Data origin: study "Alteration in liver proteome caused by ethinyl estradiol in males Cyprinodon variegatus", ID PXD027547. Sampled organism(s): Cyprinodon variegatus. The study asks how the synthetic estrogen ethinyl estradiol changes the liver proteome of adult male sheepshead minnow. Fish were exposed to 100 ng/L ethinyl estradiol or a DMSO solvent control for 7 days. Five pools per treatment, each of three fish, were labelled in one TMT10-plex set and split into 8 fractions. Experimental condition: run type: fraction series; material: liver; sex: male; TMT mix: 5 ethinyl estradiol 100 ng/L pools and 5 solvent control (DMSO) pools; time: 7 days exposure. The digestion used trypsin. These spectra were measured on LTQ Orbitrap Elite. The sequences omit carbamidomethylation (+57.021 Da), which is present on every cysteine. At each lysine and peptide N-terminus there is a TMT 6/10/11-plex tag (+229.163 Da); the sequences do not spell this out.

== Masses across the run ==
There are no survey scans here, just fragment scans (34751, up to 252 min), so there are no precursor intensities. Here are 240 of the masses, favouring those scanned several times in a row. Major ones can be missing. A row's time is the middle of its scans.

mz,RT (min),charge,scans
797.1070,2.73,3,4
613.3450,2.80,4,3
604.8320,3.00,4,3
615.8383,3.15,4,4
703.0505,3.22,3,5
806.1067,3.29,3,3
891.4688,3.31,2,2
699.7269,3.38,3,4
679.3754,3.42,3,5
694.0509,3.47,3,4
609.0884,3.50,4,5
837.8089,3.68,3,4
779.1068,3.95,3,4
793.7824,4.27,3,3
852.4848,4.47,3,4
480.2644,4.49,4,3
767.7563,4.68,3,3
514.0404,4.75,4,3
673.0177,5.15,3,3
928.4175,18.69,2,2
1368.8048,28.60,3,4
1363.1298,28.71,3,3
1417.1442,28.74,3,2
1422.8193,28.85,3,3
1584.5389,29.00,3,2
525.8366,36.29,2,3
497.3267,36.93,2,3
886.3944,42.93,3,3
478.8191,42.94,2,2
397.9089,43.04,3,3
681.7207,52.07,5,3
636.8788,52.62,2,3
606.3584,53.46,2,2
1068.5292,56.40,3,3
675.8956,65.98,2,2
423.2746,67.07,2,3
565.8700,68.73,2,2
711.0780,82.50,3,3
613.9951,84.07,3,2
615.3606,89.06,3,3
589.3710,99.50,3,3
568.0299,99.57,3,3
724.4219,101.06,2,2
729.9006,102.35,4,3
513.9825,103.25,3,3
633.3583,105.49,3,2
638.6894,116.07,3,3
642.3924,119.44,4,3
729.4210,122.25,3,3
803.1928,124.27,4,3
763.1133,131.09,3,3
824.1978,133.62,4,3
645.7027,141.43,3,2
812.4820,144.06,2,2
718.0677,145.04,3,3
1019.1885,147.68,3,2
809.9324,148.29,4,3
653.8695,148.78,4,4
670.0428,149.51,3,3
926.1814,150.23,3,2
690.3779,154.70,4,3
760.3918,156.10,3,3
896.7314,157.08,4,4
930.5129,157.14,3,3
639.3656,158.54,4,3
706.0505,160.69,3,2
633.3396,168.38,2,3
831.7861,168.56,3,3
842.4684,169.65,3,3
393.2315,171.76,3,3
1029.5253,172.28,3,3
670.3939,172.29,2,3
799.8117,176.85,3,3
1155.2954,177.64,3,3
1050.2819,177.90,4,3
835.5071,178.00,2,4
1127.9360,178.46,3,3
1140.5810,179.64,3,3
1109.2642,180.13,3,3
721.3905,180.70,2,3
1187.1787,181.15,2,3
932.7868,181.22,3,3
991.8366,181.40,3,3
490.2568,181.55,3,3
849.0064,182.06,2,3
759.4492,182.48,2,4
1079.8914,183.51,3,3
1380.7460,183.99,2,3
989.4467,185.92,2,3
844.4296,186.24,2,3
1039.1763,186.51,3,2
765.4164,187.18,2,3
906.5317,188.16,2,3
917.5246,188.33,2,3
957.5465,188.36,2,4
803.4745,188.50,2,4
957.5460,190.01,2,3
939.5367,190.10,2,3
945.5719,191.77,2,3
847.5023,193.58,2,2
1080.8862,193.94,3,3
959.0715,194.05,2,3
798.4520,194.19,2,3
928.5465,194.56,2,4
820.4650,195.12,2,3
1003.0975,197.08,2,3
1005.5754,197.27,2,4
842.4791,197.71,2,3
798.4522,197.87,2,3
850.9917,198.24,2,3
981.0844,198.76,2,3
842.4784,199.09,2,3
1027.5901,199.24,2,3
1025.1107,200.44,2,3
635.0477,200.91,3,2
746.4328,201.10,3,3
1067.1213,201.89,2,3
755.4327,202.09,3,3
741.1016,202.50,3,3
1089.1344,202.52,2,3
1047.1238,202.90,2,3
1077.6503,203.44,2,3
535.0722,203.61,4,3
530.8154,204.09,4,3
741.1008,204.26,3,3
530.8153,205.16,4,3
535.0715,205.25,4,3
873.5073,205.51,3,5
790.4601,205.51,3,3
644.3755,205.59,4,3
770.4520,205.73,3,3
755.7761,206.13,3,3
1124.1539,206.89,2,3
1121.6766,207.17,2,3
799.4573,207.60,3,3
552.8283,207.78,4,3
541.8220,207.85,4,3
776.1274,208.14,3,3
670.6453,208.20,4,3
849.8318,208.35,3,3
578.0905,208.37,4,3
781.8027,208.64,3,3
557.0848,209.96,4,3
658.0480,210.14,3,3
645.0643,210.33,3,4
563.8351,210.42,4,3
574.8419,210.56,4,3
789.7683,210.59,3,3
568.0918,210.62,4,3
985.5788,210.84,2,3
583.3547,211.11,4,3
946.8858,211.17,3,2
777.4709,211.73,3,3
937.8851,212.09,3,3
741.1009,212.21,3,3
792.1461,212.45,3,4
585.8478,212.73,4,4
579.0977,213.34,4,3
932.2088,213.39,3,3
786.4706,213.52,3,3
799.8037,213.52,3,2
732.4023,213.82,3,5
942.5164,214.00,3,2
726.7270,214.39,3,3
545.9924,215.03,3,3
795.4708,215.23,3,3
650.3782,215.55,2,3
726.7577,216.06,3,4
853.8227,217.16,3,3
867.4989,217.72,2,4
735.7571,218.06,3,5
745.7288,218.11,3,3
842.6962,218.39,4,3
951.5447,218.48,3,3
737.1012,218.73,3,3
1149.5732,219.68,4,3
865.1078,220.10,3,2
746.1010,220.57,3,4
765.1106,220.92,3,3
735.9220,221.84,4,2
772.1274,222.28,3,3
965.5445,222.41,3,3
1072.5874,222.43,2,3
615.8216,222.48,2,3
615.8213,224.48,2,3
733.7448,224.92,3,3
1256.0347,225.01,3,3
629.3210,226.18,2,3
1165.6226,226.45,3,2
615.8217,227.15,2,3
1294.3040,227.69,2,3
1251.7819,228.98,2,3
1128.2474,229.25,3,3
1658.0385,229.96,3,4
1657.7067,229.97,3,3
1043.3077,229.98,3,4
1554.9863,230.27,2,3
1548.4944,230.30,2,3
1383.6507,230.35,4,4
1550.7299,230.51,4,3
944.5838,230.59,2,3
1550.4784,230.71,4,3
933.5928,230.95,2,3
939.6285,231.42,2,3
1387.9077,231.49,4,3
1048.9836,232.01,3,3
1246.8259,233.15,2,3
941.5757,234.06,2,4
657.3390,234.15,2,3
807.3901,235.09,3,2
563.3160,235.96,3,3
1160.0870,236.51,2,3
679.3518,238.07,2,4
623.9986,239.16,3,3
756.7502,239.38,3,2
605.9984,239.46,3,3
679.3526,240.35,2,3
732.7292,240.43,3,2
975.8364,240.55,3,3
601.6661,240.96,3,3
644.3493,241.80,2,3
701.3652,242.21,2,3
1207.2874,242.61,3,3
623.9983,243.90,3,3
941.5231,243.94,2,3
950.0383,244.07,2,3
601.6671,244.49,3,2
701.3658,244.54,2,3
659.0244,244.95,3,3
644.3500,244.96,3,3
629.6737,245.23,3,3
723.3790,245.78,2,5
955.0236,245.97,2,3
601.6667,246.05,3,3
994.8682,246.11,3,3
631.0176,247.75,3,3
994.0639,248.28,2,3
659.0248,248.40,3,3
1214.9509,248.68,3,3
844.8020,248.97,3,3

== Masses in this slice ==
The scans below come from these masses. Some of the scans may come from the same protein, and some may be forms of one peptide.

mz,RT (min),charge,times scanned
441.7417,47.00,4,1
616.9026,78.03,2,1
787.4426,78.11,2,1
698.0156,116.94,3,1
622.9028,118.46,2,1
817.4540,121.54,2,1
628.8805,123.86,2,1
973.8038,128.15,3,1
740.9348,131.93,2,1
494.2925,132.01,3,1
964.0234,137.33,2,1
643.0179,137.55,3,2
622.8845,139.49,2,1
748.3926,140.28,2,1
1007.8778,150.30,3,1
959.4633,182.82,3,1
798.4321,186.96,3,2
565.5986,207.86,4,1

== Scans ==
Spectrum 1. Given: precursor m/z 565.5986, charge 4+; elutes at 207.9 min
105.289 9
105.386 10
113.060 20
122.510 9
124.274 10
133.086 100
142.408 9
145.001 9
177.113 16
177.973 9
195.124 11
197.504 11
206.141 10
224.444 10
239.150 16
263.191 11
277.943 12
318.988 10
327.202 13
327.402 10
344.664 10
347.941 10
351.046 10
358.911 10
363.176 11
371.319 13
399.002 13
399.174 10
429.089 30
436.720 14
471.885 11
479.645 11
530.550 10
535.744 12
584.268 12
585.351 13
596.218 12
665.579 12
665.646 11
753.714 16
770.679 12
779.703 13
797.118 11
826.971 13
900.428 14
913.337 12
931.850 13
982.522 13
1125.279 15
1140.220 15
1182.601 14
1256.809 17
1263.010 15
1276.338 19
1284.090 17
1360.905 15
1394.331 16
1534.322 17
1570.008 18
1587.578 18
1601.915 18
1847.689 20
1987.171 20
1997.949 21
Leading candidate: none found

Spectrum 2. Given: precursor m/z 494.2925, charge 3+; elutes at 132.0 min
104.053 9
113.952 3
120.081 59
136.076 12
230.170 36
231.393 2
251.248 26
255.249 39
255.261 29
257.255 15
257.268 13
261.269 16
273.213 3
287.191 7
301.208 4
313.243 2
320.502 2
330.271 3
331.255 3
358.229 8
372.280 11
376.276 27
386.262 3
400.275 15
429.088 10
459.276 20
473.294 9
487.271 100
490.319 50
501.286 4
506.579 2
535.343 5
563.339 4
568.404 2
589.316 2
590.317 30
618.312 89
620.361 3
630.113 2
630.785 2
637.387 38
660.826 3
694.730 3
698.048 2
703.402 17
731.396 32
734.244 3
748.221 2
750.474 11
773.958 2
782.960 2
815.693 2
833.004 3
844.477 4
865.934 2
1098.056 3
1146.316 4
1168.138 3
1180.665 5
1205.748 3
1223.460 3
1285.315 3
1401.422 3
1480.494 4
Leading candidate: AGEMLLFNK
Probability: 99%
Source protein: Enoyl-CoA delta isomerase 2 (A0A3Q2DEZ3)
Explained peaks: b3 487.271, b4 618.312, imm(F) 120.081, y2 490.319, y3 637.387, cleaved tag 230.170, b5 731.396, a4 590.317, y1 376.276, a3 459.276, a5 703.402, y4 750.474, imm(M) 104.053, y2-NH3 473.294, b2 358.229, y8 1180.665, b6 844.477, b1 301.208, y3-NH3 620.361, a1 273.213

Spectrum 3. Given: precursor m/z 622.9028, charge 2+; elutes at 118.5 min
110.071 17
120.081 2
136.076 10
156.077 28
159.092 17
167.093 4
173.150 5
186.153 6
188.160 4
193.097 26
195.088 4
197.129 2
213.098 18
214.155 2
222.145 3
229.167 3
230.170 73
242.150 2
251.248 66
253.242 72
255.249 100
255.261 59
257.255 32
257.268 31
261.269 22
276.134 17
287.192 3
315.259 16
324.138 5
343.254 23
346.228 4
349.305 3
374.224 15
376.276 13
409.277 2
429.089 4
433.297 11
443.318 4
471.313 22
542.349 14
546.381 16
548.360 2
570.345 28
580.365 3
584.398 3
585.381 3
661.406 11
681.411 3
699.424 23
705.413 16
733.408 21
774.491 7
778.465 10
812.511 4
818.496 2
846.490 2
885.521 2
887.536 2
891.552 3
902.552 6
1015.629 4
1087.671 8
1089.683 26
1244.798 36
Leading candidate: LQIDLGK
Probability: 99%
Source protein: Lamin B2 (A0A3Q2CXX1)
Explained peaks: cleaved tag 230.170, p 1244.798, b1 343.254, b4 699.424, b2 471.313, y3 546.381, a1 315.259, y1 376.276, y4 661.406, y2 433.297, y5 774.491, y6 902.552, b5 812.511, a2 443.318, b3 584.398, b4-H2O 681.411, y6-NH3 885.521

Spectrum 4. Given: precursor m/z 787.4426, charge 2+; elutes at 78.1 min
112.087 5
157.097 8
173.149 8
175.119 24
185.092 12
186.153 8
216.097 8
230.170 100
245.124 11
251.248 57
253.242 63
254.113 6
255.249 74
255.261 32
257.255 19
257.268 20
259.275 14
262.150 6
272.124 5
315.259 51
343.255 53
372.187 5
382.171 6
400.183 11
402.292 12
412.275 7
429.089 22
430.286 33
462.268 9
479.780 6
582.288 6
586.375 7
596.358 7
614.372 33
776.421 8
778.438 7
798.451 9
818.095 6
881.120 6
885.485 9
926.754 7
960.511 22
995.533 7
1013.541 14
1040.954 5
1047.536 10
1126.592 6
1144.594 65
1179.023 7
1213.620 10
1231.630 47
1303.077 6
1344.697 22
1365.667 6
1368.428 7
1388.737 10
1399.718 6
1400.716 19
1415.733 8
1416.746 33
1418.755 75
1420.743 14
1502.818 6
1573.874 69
Leading candidate: LSPSPSSQVTVSR
Probability: 99%
Source protein: Lamin B2 (A0A3Q2CXX1)
Explained peaks: cleaved tag 230.170, p 1573.874, y11 1144.594, b1 343.255, a1 315.259, y12 1231.630, b4 614.372, b2 430.286, y1 175.119, y9 960.511, b8 1013.541, a2 402.292, y2-NH3 245.124, internal-PSSQ 400.183, y10 1047.536, y12-H2O 1213.620, y4 462.268, b7 885.485, b6 798.451, y7 776.421, a4 586.375, b8-H2O 995.533, p-H2O 2+ 778.438, b2-H2O 412.275, b4-H2O 596.358, internal-SPS-H2O 254.113, y11-H2O 1126.592, y2 262.150, internal-SPS 272.124, imm(R-NH3) 112.087

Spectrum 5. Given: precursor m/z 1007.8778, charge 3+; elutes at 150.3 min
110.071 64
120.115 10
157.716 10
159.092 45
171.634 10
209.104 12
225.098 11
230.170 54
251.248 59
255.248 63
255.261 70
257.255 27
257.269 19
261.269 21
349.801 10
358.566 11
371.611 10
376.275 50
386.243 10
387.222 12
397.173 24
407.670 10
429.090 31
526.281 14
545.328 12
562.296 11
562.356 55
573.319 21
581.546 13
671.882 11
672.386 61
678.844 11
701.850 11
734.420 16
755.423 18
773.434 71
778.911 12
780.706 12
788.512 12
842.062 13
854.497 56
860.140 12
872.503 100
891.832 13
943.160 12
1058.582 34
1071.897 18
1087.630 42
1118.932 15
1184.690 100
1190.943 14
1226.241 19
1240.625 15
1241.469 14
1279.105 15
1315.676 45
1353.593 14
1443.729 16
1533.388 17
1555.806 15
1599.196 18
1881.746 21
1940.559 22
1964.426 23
Leading candidate: AGQSVTVWAADAGVAHSPPSDLLWK
Probability: 99%
Source protein: Lamin B2 (A0A3Q2CXX1)
Explained peaks: b7 872.503, y8 1184.690, b6 773.434, imm(H) 110.071, b5 672.386, b7-H2O 854.497, y2 562.356, cleaved tag 230.170, y1 376.275, imm(W) 159.092, b11 1315.676, y7 1087.630, b8 1058.582, internal-PPSD 397.173, b4 573.319, b6-H2O 755.423, b13 1443.729, internal-AH 209.104, y2-NH3 545.328, internal-SVTV 387.222, y4 788.512, internal-HS 225.098

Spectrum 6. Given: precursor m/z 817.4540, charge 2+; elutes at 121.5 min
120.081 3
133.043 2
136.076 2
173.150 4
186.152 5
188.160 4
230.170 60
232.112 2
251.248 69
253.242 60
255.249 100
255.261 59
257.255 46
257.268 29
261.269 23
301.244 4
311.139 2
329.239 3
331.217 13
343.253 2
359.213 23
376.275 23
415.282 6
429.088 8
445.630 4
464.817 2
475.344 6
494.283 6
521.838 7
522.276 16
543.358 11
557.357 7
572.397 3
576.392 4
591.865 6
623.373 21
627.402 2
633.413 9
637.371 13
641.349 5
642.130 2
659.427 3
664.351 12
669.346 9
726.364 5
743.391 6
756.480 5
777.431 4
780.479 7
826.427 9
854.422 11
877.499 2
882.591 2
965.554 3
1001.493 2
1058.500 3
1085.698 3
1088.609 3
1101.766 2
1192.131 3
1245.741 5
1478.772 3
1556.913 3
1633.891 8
Leading candidate: EYFGQFGTVK
Probability: 99%
Source protein: SRA stem-loop interacting RNA binding protein (A0A3Q2CX79)
Explained peaks: cleaved tag 230.170, b1 359.213, y1 376.275, b2 522.276, a1 331.217, b5 854.422, a5 826.427, y4 633.413, b3 669.346, p 1633.891, y5 780.479, a2 494.283, y2 475.344, a3 641.349, b4 726.364, y3 576.392, imm(F) 120.081, y7 965.554, imm(Y) 136.076, b6 1001.493

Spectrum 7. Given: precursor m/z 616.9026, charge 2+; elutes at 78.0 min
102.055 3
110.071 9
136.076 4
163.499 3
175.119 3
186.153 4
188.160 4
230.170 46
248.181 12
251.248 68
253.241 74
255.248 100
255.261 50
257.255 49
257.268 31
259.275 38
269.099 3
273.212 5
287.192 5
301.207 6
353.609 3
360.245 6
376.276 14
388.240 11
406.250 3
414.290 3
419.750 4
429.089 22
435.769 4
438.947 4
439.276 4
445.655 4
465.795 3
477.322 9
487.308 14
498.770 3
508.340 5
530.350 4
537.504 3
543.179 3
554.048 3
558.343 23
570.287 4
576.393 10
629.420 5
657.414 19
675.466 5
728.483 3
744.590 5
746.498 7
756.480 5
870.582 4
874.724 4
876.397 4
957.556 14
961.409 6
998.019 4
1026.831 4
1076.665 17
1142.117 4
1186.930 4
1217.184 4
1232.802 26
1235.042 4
Leading candidate: GTVAVVTK
Probability: 99%
Source protein: GrpE protein homolog (A0A3Q2D0Z2)
Explained peaks: cleaved tag 230.170, p 1232.802, b4 558.343, b5 657.414, y1 376.276, b3 487.308, b2 388.240, y3 576.393, y2 477.322, y5 746.498, a2 360.245, b1 287.192, b6 756.480, y4 675.466, a5 629.420, a4 530.350, y5-H2O 728.483

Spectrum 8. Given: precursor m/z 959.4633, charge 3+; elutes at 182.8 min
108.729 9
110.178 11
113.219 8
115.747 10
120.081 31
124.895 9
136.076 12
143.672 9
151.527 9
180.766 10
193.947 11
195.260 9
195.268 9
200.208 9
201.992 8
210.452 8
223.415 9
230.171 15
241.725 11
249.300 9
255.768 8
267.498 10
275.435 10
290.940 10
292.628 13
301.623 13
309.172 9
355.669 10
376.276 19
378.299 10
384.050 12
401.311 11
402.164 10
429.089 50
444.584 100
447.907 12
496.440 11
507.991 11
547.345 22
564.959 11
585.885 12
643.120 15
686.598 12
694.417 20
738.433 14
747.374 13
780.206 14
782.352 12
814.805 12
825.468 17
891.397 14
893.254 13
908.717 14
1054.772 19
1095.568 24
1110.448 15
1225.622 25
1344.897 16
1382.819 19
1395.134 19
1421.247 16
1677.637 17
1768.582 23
Leading candidate: FAVFTGAGDFYCSGNDLSNFTK
Probability: 80%
Source protein: Enoyl-CoA delta isomerase 2 (A0A3Q2DEZ3), if the peptide is right
Explained peaks: imm(F) 120.081, b9 1095.568, b3 547.345, b4 694.417, y1 376.276, y5 825.468, cleaved tag 230.171, y4 738.433, imm(Y) 136.076

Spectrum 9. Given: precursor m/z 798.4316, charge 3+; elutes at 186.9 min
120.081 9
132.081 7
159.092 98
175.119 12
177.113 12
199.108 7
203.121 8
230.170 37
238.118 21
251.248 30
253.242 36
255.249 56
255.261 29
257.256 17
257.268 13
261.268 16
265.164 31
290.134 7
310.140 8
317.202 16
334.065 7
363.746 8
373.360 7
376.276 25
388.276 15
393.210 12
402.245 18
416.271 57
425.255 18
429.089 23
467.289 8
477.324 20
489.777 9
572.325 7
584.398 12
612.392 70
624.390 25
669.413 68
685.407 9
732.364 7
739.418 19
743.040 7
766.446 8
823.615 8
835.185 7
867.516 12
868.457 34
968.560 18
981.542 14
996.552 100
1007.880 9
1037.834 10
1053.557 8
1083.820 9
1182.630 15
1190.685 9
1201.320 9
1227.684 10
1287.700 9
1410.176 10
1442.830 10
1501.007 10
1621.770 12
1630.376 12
Leading candidate: SVPVGPTEWMVLEDFTK
Probability: 99%
Source protein: Retinol dehydrogenase 1 (A0A3Q2G9C4)
Explained peaks: b8 996.552, imm(W) 159.092, b4 612.392, b5 669.413, b2 416.271, cleaved tag 230.170, y5 868.457, y1 376.276, y3 624.390, y2 477.324, y4 739.418, a8 968.560, b1 317.202, b9 1182.630, a2 388.276, y6 981.542, b7 867.516, a4 584.398, imm(F) 120.081, internal-PT 199.108

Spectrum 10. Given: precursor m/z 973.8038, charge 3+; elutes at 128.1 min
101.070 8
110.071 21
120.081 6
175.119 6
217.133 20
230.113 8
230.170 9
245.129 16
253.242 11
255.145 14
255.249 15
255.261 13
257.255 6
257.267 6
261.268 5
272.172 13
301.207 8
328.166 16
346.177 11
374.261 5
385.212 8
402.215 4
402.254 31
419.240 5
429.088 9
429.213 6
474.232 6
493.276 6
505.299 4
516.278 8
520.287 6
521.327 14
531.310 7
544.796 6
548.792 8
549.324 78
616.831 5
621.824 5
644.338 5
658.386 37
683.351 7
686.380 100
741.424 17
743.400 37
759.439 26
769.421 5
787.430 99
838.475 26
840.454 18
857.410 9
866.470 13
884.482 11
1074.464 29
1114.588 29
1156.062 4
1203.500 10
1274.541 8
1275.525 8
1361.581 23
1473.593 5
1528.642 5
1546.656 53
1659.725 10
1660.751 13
Leading candidate: ATFHTPFTQLGQSAEGCSSYTFPR
Probability: 99%
Source protein: Enoyl-CoA delta isomerase 2 (A0A3Q2DEZ3)
Explained peaks: b4 686.380, b5 787.430, b3 549.324, y14 1546.656, a4 658.386, b2 402.254, b8-H2O 1114.588, y9 1074.464, a5 759.439, y12 1361.581, imm(H) 110.071, internal-PF-CO 217.133, internal-PF 245.129, internal-TPF-H2O 328.166, y2-NH3 255.145, a3 521.327, b6-H2O 866.470, y2 272.172, internal-TPF 346.177, b6 884.482, y15 1659.725, y10 1203.500, cleaved tag 230.170, y7 857.410, b1 301.207, b7 2+ 516.278, internal-TQ 230.113, b5-H2O 2+ 385.212, imm(Q) 101.070, y11 1274.541, b3-H2O 531.310, y5 683.351, imm(F) 120.081, internal-PFTQ 474.232, y1 175.119, y4 520.287, y7 2+ 429.213, y14-H2O 1528.642, a2 374.261, b5-H2O 769.421, b9-H2O 2+ 621.824, y3 419.240, internal-PFTQLG 644.338, y3-NH3 402.215

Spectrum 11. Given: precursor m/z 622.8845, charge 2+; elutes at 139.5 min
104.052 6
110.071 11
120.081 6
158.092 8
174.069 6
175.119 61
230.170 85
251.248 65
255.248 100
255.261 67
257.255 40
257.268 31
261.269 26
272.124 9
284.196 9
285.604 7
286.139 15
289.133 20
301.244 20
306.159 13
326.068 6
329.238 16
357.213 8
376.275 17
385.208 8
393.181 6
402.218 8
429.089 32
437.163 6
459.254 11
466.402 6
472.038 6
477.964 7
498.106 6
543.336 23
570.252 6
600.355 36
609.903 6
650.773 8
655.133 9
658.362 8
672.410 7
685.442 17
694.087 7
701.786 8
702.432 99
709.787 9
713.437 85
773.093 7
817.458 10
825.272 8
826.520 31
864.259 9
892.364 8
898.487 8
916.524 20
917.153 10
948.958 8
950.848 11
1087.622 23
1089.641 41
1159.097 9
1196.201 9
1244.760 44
Leading candidate: VVDGLLIMR
Probability: 99%
Source protein: Peptidyl-prolyl cis-trans isomerase (A0A3Q2DMM9)
Explained peaks: y6 702.432, b5 713.437, cleaved tag 230.170, y1 175.119, p 1244.760, b4 600.355, b6 826.520, b3 543.336, a1 301.244, y2-NH3 289.133, y8 916.524, a5 685.442, b1 329.238, internal-DGL 286.139, y2 306.159, y7 817.458, internal-GLL 284.196, internal-VDG 272.124, y1-NH3 158.092, y3-NH3 402.218, internal-VDGL 385.208, imm(M) 104.052

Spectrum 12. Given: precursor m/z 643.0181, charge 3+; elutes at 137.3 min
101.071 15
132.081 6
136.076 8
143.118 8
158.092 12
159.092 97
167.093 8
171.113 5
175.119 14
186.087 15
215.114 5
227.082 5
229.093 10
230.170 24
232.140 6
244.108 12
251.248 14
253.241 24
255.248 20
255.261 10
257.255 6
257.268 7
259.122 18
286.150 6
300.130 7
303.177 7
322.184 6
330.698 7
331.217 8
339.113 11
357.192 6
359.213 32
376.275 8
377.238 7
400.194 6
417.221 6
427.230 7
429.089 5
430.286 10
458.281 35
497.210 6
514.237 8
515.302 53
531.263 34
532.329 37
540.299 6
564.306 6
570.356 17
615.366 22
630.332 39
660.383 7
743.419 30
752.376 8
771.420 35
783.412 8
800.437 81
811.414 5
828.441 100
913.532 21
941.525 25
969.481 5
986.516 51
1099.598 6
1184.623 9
Leading candidate: EVGQQGLWGLVNNAGR
Probability: 99%
Source protein: Retinol dehydrogenase 1 (A0A3Q2G9C4)
Explained peaks: b6 828.441, imm(W) 159.092, y8 800.437, b3 515.302, y9 986.516, y6 630.332, b5 771.420, b2 458.281, y5 531.263, b1 359.213, y7 743.419, b7 941.525, cleaved tag 230.170, a7 913.532, internal-GQ 186.087, imm(Q) 101.071, y1 175.119, y1-NH3 158.092, internal-WG 244.108, a2 430.286, internal-NN 229.093, b9 1184.623, y8-NH3 783.412, internal-GL-CO 143.118, y5-NH3 514.237, a1 331.217, internal-NNA 300.130, internal-QQGL 427.230, y3 303.177, y2 232.140, internal-GLW 357.192, y4 417.221, y10 1099.598, y4-NH3 400.194, y3-NH3 286.150, y9-NH3 969.481, y2-NH3 215.114, internal-GL 171.113, b6-NH3 811.414

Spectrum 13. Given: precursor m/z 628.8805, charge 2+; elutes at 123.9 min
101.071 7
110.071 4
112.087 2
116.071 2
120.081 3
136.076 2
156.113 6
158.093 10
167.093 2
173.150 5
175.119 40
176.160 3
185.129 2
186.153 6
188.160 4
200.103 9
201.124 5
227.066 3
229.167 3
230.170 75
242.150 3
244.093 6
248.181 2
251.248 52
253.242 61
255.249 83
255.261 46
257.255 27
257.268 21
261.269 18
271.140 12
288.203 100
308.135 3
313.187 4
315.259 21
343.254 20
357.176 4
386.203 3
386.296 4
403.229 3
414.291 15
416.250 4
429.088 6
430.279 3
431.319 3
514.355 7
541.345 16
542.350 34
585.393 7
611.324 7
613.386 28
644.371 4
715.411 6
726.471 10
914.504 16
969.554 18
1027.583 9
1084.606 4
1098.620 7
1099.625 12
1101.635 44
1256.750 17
Leading candidate: LAQALQDLR
Probability: 99%
Source protein: Lamin B2 (A0A3Q2CXX1)
Explained peaks: y2 288.203, cleaved tag 230.170, y1 175.119, b3 542.350, b4 613.386, a1 315.259, b1 343.254, b7 969.554, p 1256.750, y8 914.504, b2 414.291, internal-AQA 271.140, y1-NH3 158.093, b5 726.471, a3 514.355, a4 585.393, imm(Q) 101.071, y6 715.411, y5 644.371, a2 386.296, internal-QAL 313.187, internal-LQD 357.176, y3 403.229, y3-NH3 386.203, imm(R-NH3) 112.087

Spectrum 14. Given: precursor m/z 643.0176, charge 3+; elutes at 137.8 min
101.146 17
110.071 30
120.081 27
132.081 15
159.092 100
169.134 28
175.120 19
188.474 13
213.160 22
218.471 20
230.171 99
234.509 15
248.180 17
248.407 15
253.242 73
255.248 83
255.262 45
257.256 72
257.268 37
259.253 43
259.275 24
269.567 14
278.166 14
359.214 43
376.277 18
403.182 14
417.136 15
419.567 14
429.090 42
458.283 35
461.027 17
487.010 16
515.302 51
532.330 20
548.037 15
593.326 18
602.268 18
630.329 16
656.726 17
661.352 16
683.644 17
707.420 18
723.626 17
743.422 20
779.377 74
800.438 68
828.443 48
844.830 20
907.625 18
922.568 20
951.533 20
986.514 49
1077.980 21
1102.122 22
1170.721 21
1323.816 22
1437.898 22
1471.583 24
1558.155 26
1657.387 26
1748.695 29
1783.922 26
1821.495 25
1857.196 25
Same precursor as scan 12. The peaks in common include that scan's b2, b3, b6, y1, y6, y7, y8 and y9.
Leading candidate: EVGQQGLWGLVNNAGR
Probability: 99%
Source protein: Retinol dehydrogenase 1 (A0A3Q2G9C4)
Explained peaks: imm(W) 159.092, cleaved tag 230.171, y8 800.438, b3 515.302, y9 986.514, b6 828.443, b1 359.214, b2 458.283, y7 743.422, y1 175.120, y6 630.329

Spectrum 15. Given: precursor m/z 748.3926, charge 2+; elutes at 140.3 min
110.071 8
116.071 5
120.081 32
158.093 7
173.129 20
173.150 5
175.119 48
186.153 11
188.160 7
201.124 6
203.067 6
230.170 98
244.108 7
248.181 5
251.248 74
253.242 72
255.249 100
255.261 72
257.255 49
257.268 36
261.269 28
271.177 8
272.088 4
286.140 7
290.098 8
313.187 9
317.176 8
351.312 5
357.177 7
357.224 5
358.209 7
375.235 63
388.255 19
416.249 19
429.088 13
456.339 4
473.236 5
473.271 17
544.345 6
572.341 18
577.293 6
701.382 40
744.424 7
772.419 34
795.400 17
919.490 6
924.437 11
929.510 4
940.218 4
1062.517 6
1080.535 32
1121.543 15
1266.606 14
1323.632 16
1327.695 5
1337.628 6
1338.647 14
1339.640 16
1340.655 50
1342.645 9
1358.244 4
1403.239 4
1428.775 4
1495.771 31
Leading candidate: WGVEAFSDSLR
Probability: 99%
Source protein: Retinol dehydrogenase 1 (A0A3Q2G9C4)
Explained peaks: cleaved tag 230.170, y3 375.235, y1 175.119, b4 701.382, b5 772.419, y10 1080.535, imm(F) 120.081, p 1495.771, b1 416.249, a1 388.255, b3 572.341, y7 795.400, b2 473.271, b8 1121.543, y8 924.437, y2-NH3 271.177, internal-SDS 290.098, y3-NH3 358.209, a5 744.424, internal-GVE 286.140, internal-GVEA 357.177, y1-NH3 158.093, b6 919.490, a3 544.345, y10-H2O 1062.517, y5 577.293, y4-NH3 473.236, y3-H2O 357.224, internal-SDS-H2O 272.088

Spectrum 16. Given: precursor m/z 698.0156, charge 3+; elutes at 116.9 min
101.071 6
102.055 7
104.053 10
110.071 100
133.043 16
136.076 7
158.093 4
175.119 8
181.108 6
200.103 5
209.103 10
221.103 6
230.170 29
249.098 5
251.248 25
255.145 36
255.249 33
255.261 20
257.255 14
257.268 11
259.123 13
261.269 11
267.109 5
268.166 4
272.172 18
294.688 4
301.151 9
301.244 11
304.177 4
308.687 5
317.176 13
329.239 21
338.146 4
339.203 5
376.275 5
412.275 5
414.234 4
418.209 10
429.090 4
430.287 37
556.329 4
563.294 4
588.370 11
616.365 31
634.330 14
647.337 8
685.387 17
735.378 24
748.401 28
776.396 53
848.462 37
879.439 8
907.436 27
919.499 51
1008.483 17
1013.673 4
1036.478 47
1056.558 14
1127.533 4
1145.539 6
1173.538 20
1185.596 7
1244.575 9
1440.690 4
Leading candidate: VTWCMEHALTAQYPR
Probability: 99%
Source protein: Retinol dehydrogenase 1 (A0A3Q2G9C4)
Explained peaks: imm(H) 110.071, b4 776.396, y8 919.499, b6 1036.478, y7 848.462, b2 430.287, y2-NH3 255.145, b3 616.365, cleaved tag 230.170, a4 748.401, b5 907.436, y6 735.378, b1 329.239, b7 1173.538, y2 272.172, a6 1008.483, imm(C(cam)) 133.043, y5 634.330, y9 1056.558, a3 588.370, a1 301.244, y3-NH3 418.209, internal-HA 209.103, imm(M) 104.053, b8 1244.575, internal-TAQ 301.151, a5 879.439, y1 175.119, imm(Y) 136.076, y10 1185.596, imm(E) 102.055, internal-HA-CO 181.108, a7 1145.539, imm(Q) 101.071, b2-H2O 412.275, internal-EH-H2O 249.098, internal-EH 267.109, internal-AQ 200.103, internal-LTAQ 414.234, b10-H2O 1440.690, y4 563.294, y1-NH3 158.093, internal-EHA 338.146

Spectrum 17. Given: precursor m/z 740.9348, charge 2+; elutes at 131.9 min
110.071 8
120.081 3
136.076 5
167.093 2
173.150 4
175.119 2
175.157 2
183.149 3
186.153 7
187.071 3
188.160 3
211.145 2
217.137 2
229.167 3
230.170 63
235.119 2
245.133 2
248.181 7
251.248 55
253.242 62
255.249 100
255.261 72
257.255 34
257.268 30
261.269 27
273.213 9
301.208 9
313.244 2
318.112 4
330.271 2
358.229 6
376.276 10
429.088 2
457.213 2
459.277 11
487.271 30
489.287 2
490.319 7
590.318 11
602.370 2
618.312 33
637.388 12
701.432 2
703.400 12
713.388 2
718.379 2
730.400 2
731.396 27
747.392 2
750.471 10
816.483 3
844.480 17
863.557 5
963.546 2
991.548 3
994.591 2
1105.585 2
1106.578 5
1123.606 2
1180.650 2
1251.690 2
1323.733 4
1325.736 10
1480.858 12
The same neutral mass as scan 2, at another charge and at about the same time. Recurring here: scan 2's b4, b5, b6, y1, y2, y3, y4 and y8.
Leading candidate: AGEMLLFNK
Probability: 99%
Source protein: Enoyl-CoA delta isomerase 2 (A0A3Q2DEZ3)
Explained peaks: cleaved tag 230.170, b4 618.312, b3 487.271, b5 731.396, b6 844.480, a5 703.400, p 1480.858, y3 637.388, a3 459.277, a4 590.318, y4 750.471, y1 376.276, b1 301.208, a1 273.213, y2 490.319, b2 358.229, y5 863.557, internal-GEM 318.112, b7 991.548, imm(F) 120.081, a6 816.483, y6 994.591, y8 1180.650, b8 1105.585, b5-H2O 713.388, y6-NH3 2+ 489.287

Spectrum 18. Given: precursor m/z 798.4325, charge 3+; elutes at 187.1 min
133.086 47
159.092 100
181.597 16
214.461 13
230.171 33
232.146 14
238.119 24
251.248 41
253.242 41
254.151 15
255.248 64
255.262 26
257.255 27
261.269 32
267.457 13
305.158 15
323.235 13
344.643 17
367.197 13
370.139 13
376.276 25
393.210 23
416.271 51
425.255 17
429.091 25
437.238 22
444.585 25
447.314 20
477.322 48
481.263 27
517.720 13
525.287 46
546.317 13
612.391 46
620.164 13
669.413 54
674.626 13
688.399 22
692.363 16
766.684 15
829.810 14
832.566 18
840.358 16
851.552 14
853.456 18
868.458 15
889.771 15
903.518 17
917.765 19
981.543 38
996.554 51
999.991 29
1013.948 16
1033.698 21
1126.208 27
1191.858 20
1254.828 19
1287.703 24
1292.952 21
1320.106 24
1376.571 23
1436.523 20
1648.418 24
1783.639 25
The same precursor as scan 9 and at about the same time. Recurring here: scan 9's b2, b4, b5, b8, y1, y2, y5 and y6.
Leading candidate: SVPVGPTEWMVLEDFTK
Probability: 99%
Source protein: Retinol dehydrogenase 1 (A0A3Q2G9C4)
Explained peaks: imm(W) 159.092, b5 669.413, b2 416.271, b8 996.554, y2 477.322, b4 612.391, y6 981.543, cleaved tag 230.171, y1 376.276, y5 868.458, internal-PVG 254.151

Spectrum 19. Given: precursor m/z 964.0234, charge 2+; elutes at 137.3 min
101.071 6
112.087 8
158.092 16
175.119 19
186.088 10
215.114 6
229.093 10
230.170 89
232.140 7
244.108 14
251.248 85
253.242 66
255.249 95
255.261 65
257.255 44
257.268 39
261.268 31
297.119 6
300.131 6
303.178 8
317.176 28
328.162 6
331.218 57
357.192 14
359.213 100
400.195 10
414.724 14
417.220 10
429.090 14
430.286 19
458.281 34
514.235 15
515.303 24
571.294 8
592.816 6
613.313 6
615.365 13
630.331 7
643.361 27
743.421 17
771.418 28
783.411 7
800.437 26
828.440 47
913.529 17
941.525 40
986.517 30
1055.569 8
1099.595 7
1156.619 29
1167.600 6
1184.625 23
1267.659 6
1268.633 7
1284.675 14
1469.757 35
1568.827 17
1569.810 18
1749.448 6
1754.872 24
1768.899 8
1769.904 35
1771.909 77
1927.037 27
Same neutral mass as scan 12, in a different charge state and at about the same time. The peaks in common include scan 12's y2, y3, y4, y6, y7, y8, y9 and y10.
Leading candidate: EVGQQGLWGLVNNAGR
Probability: 99%
Source protein: Retinol dehydrogenase 1 (A0A3Q2G9C4)
Explained peaks: b1 359.213, cleaved tag 230.170, a1 331.218, b6 828.440, b7 941.525, y14 1469.757, b2 458.281, y9 986.517, y11 1156.619, b5 771.418, b4 643.361, p 1927.037, y8 800.437, b3 515.303, b9 1184.625, a2 430.286, y1 175.119, a7 913.529, y7 743.421, y15 1568.827, y1-NH3 158.092, y5-NH3 514.235, internal-GLW 357.192, y12 1284.675, internal-WG 244.108, a4 615.365, internal-NN 229.093, y4 417.220, y4-NH3 400.195, internal-GQ 186.088, y3 303.178, imm(R-NH3) 112.087, y8-NH3 783.411, y10 1099.595, y2 232.140, y6 630.331, imm(Q) 101.071, y12-NH3 1267.659, y2-NH3 215.114, internal-NNA 300.131, b9-NH3 1167.600, internal-VNN 328.162

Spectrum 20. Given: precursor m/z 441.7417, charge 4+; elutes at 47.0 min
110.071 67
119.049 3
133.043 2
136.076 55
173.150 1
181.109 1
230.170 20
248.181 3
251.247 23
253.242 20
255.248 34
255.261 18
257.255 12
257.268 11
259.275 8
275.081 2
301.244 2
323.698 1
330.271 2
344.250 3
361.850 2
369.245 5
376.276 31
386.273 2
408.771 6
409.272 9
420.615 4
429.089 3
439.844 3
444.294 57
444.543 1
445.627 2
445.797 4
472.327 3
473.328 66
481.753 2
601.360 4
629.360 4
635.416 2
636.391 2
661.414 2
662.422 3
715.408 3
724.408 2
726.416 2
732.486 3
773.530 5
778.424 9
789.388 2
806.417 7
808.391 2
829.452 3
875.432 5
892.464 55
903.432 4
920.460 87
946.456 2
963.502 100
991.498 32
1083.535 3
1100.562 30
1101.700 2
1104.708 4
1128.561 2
Leading candidate: RPYCNAHYPK
Probability: 99%
Source protein: LIM and SH3 domain protein 1 (A0A3Q2E3X3)
Explained peaks: a6 963.502, b5 920.460, imm(H) 110.071, y2 473.328, imm(Y) 136.076, a5 892.464, b6 991.498, y1 376.276, a7 1100.562, cleaved tag 230.170, a4 778.424, b4 806.417, b5-NH3 903.432, b3-NH3 629.360, b1 386.273, y3 636.391, imm(C(cam)) 133.043, b4-NH3 789.388, b7 1128.561, internal-CN 275.081, b3 2+ 323.698

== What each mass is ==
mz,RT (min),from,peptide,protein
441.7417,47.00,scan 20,RPYCNAHYPK,LIM and SH3 domain protein 1 (A0A3Q2E3X3)
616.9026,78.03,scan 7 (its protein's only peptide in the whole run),GTVAVVTK,GrpE protein homolog (A0A3Q2D0Z2) (rests on one peptide)
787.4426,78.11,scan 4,LSPSPSSQVTVSR,Lamin B2 (A0A3Q2CXX1)
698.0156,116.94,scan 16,VTWCMEHALTAQYPR,Retinol dehydrogenase 1 (A0A3Q2G9C4)
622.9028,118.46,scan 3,LQIDLGK,Lamin B2 (A0A3Q2CXX1)
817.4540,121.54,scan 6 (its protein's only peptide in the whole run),EYFGQFGTVK,SRA stem-loop interacting RNA binding protein (A0A3Q2CX79) (rests on one peptide)
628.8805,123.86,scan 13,LAQALQDLR,Lamin B2 (A0A3Q2CXX1)
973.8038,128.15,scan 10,ATFHTPFTQLGQSAEGCSSYTFPR,Enoyl-CoA delta isomerase 2 (A0A3Q2DEZ3)
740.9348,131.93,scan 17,AGEMLLFNK,Enoyl-CoA delta isomerase 2 (A0A3Q2DEZ3)
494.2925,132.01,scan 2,AGEMLLFNK,Enoyl-CoA delta isomerase 2 (A0A3Q2DEZ3)
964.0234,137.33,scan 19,EVGQQGLWGLVNNAGR,Retinol dehydrogenase 1 (A0A3Q2G9C4)
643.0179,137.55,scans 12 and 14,EVGQQGLWGLVNNAGR,Retinol dehydrogenase 1 (A0A3Q2G9C4)
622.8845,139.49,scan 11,VVDGLLIMR,Peptidyl-prolyl cis-trans isomerase (A0A3Q2DMM9)
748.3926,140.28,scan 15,WGVEAFSDSLR,Retinol dehydrogenase 1 (A0A3Q2G9C4)
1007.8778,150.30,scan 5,AGQSVTVWAADAGVAHSPPSDLLWK,Lamin B2 (A0A3Q2CXX1)
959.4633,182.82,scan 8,FAVFTGAGDFYCSGNDLSNFTK (uncertain),"Enoyl-CoA delta isomerase 2 (A0A3Q2DEZ3), if the peptide is right"
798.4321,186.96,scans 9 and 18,SVPVGPTEWMVLEDFTK,Retinol dehydrogenase 1 (A0A3Q2G9C4)
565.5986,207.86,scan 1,no label,-

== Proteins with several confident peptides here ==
- Scans 2, 10 and 17: 2 peptides of Enoyl-CoA delta isomerase 2 (A0A3Q2DEZ3). These scans cover residues 269-292 and 299-307 of its 397 residues. Scan 8 may belong here too.
- Scans 3, 4, 5 and 13: 4 peptides of Lamin B2 (A0A3Q2CXX1). These scans cover residues 102-108, 241-249, 389-401 and 494-518 of its 577 residues.
- Scans 9, 12, 14, 15, 16, 18 and 19: 4 peptides of Retinol dehydrogenase 1 (A0A3Q2G9C4). These scans cover residues 109-141, 190-200 and 274-288 of its 329 residues.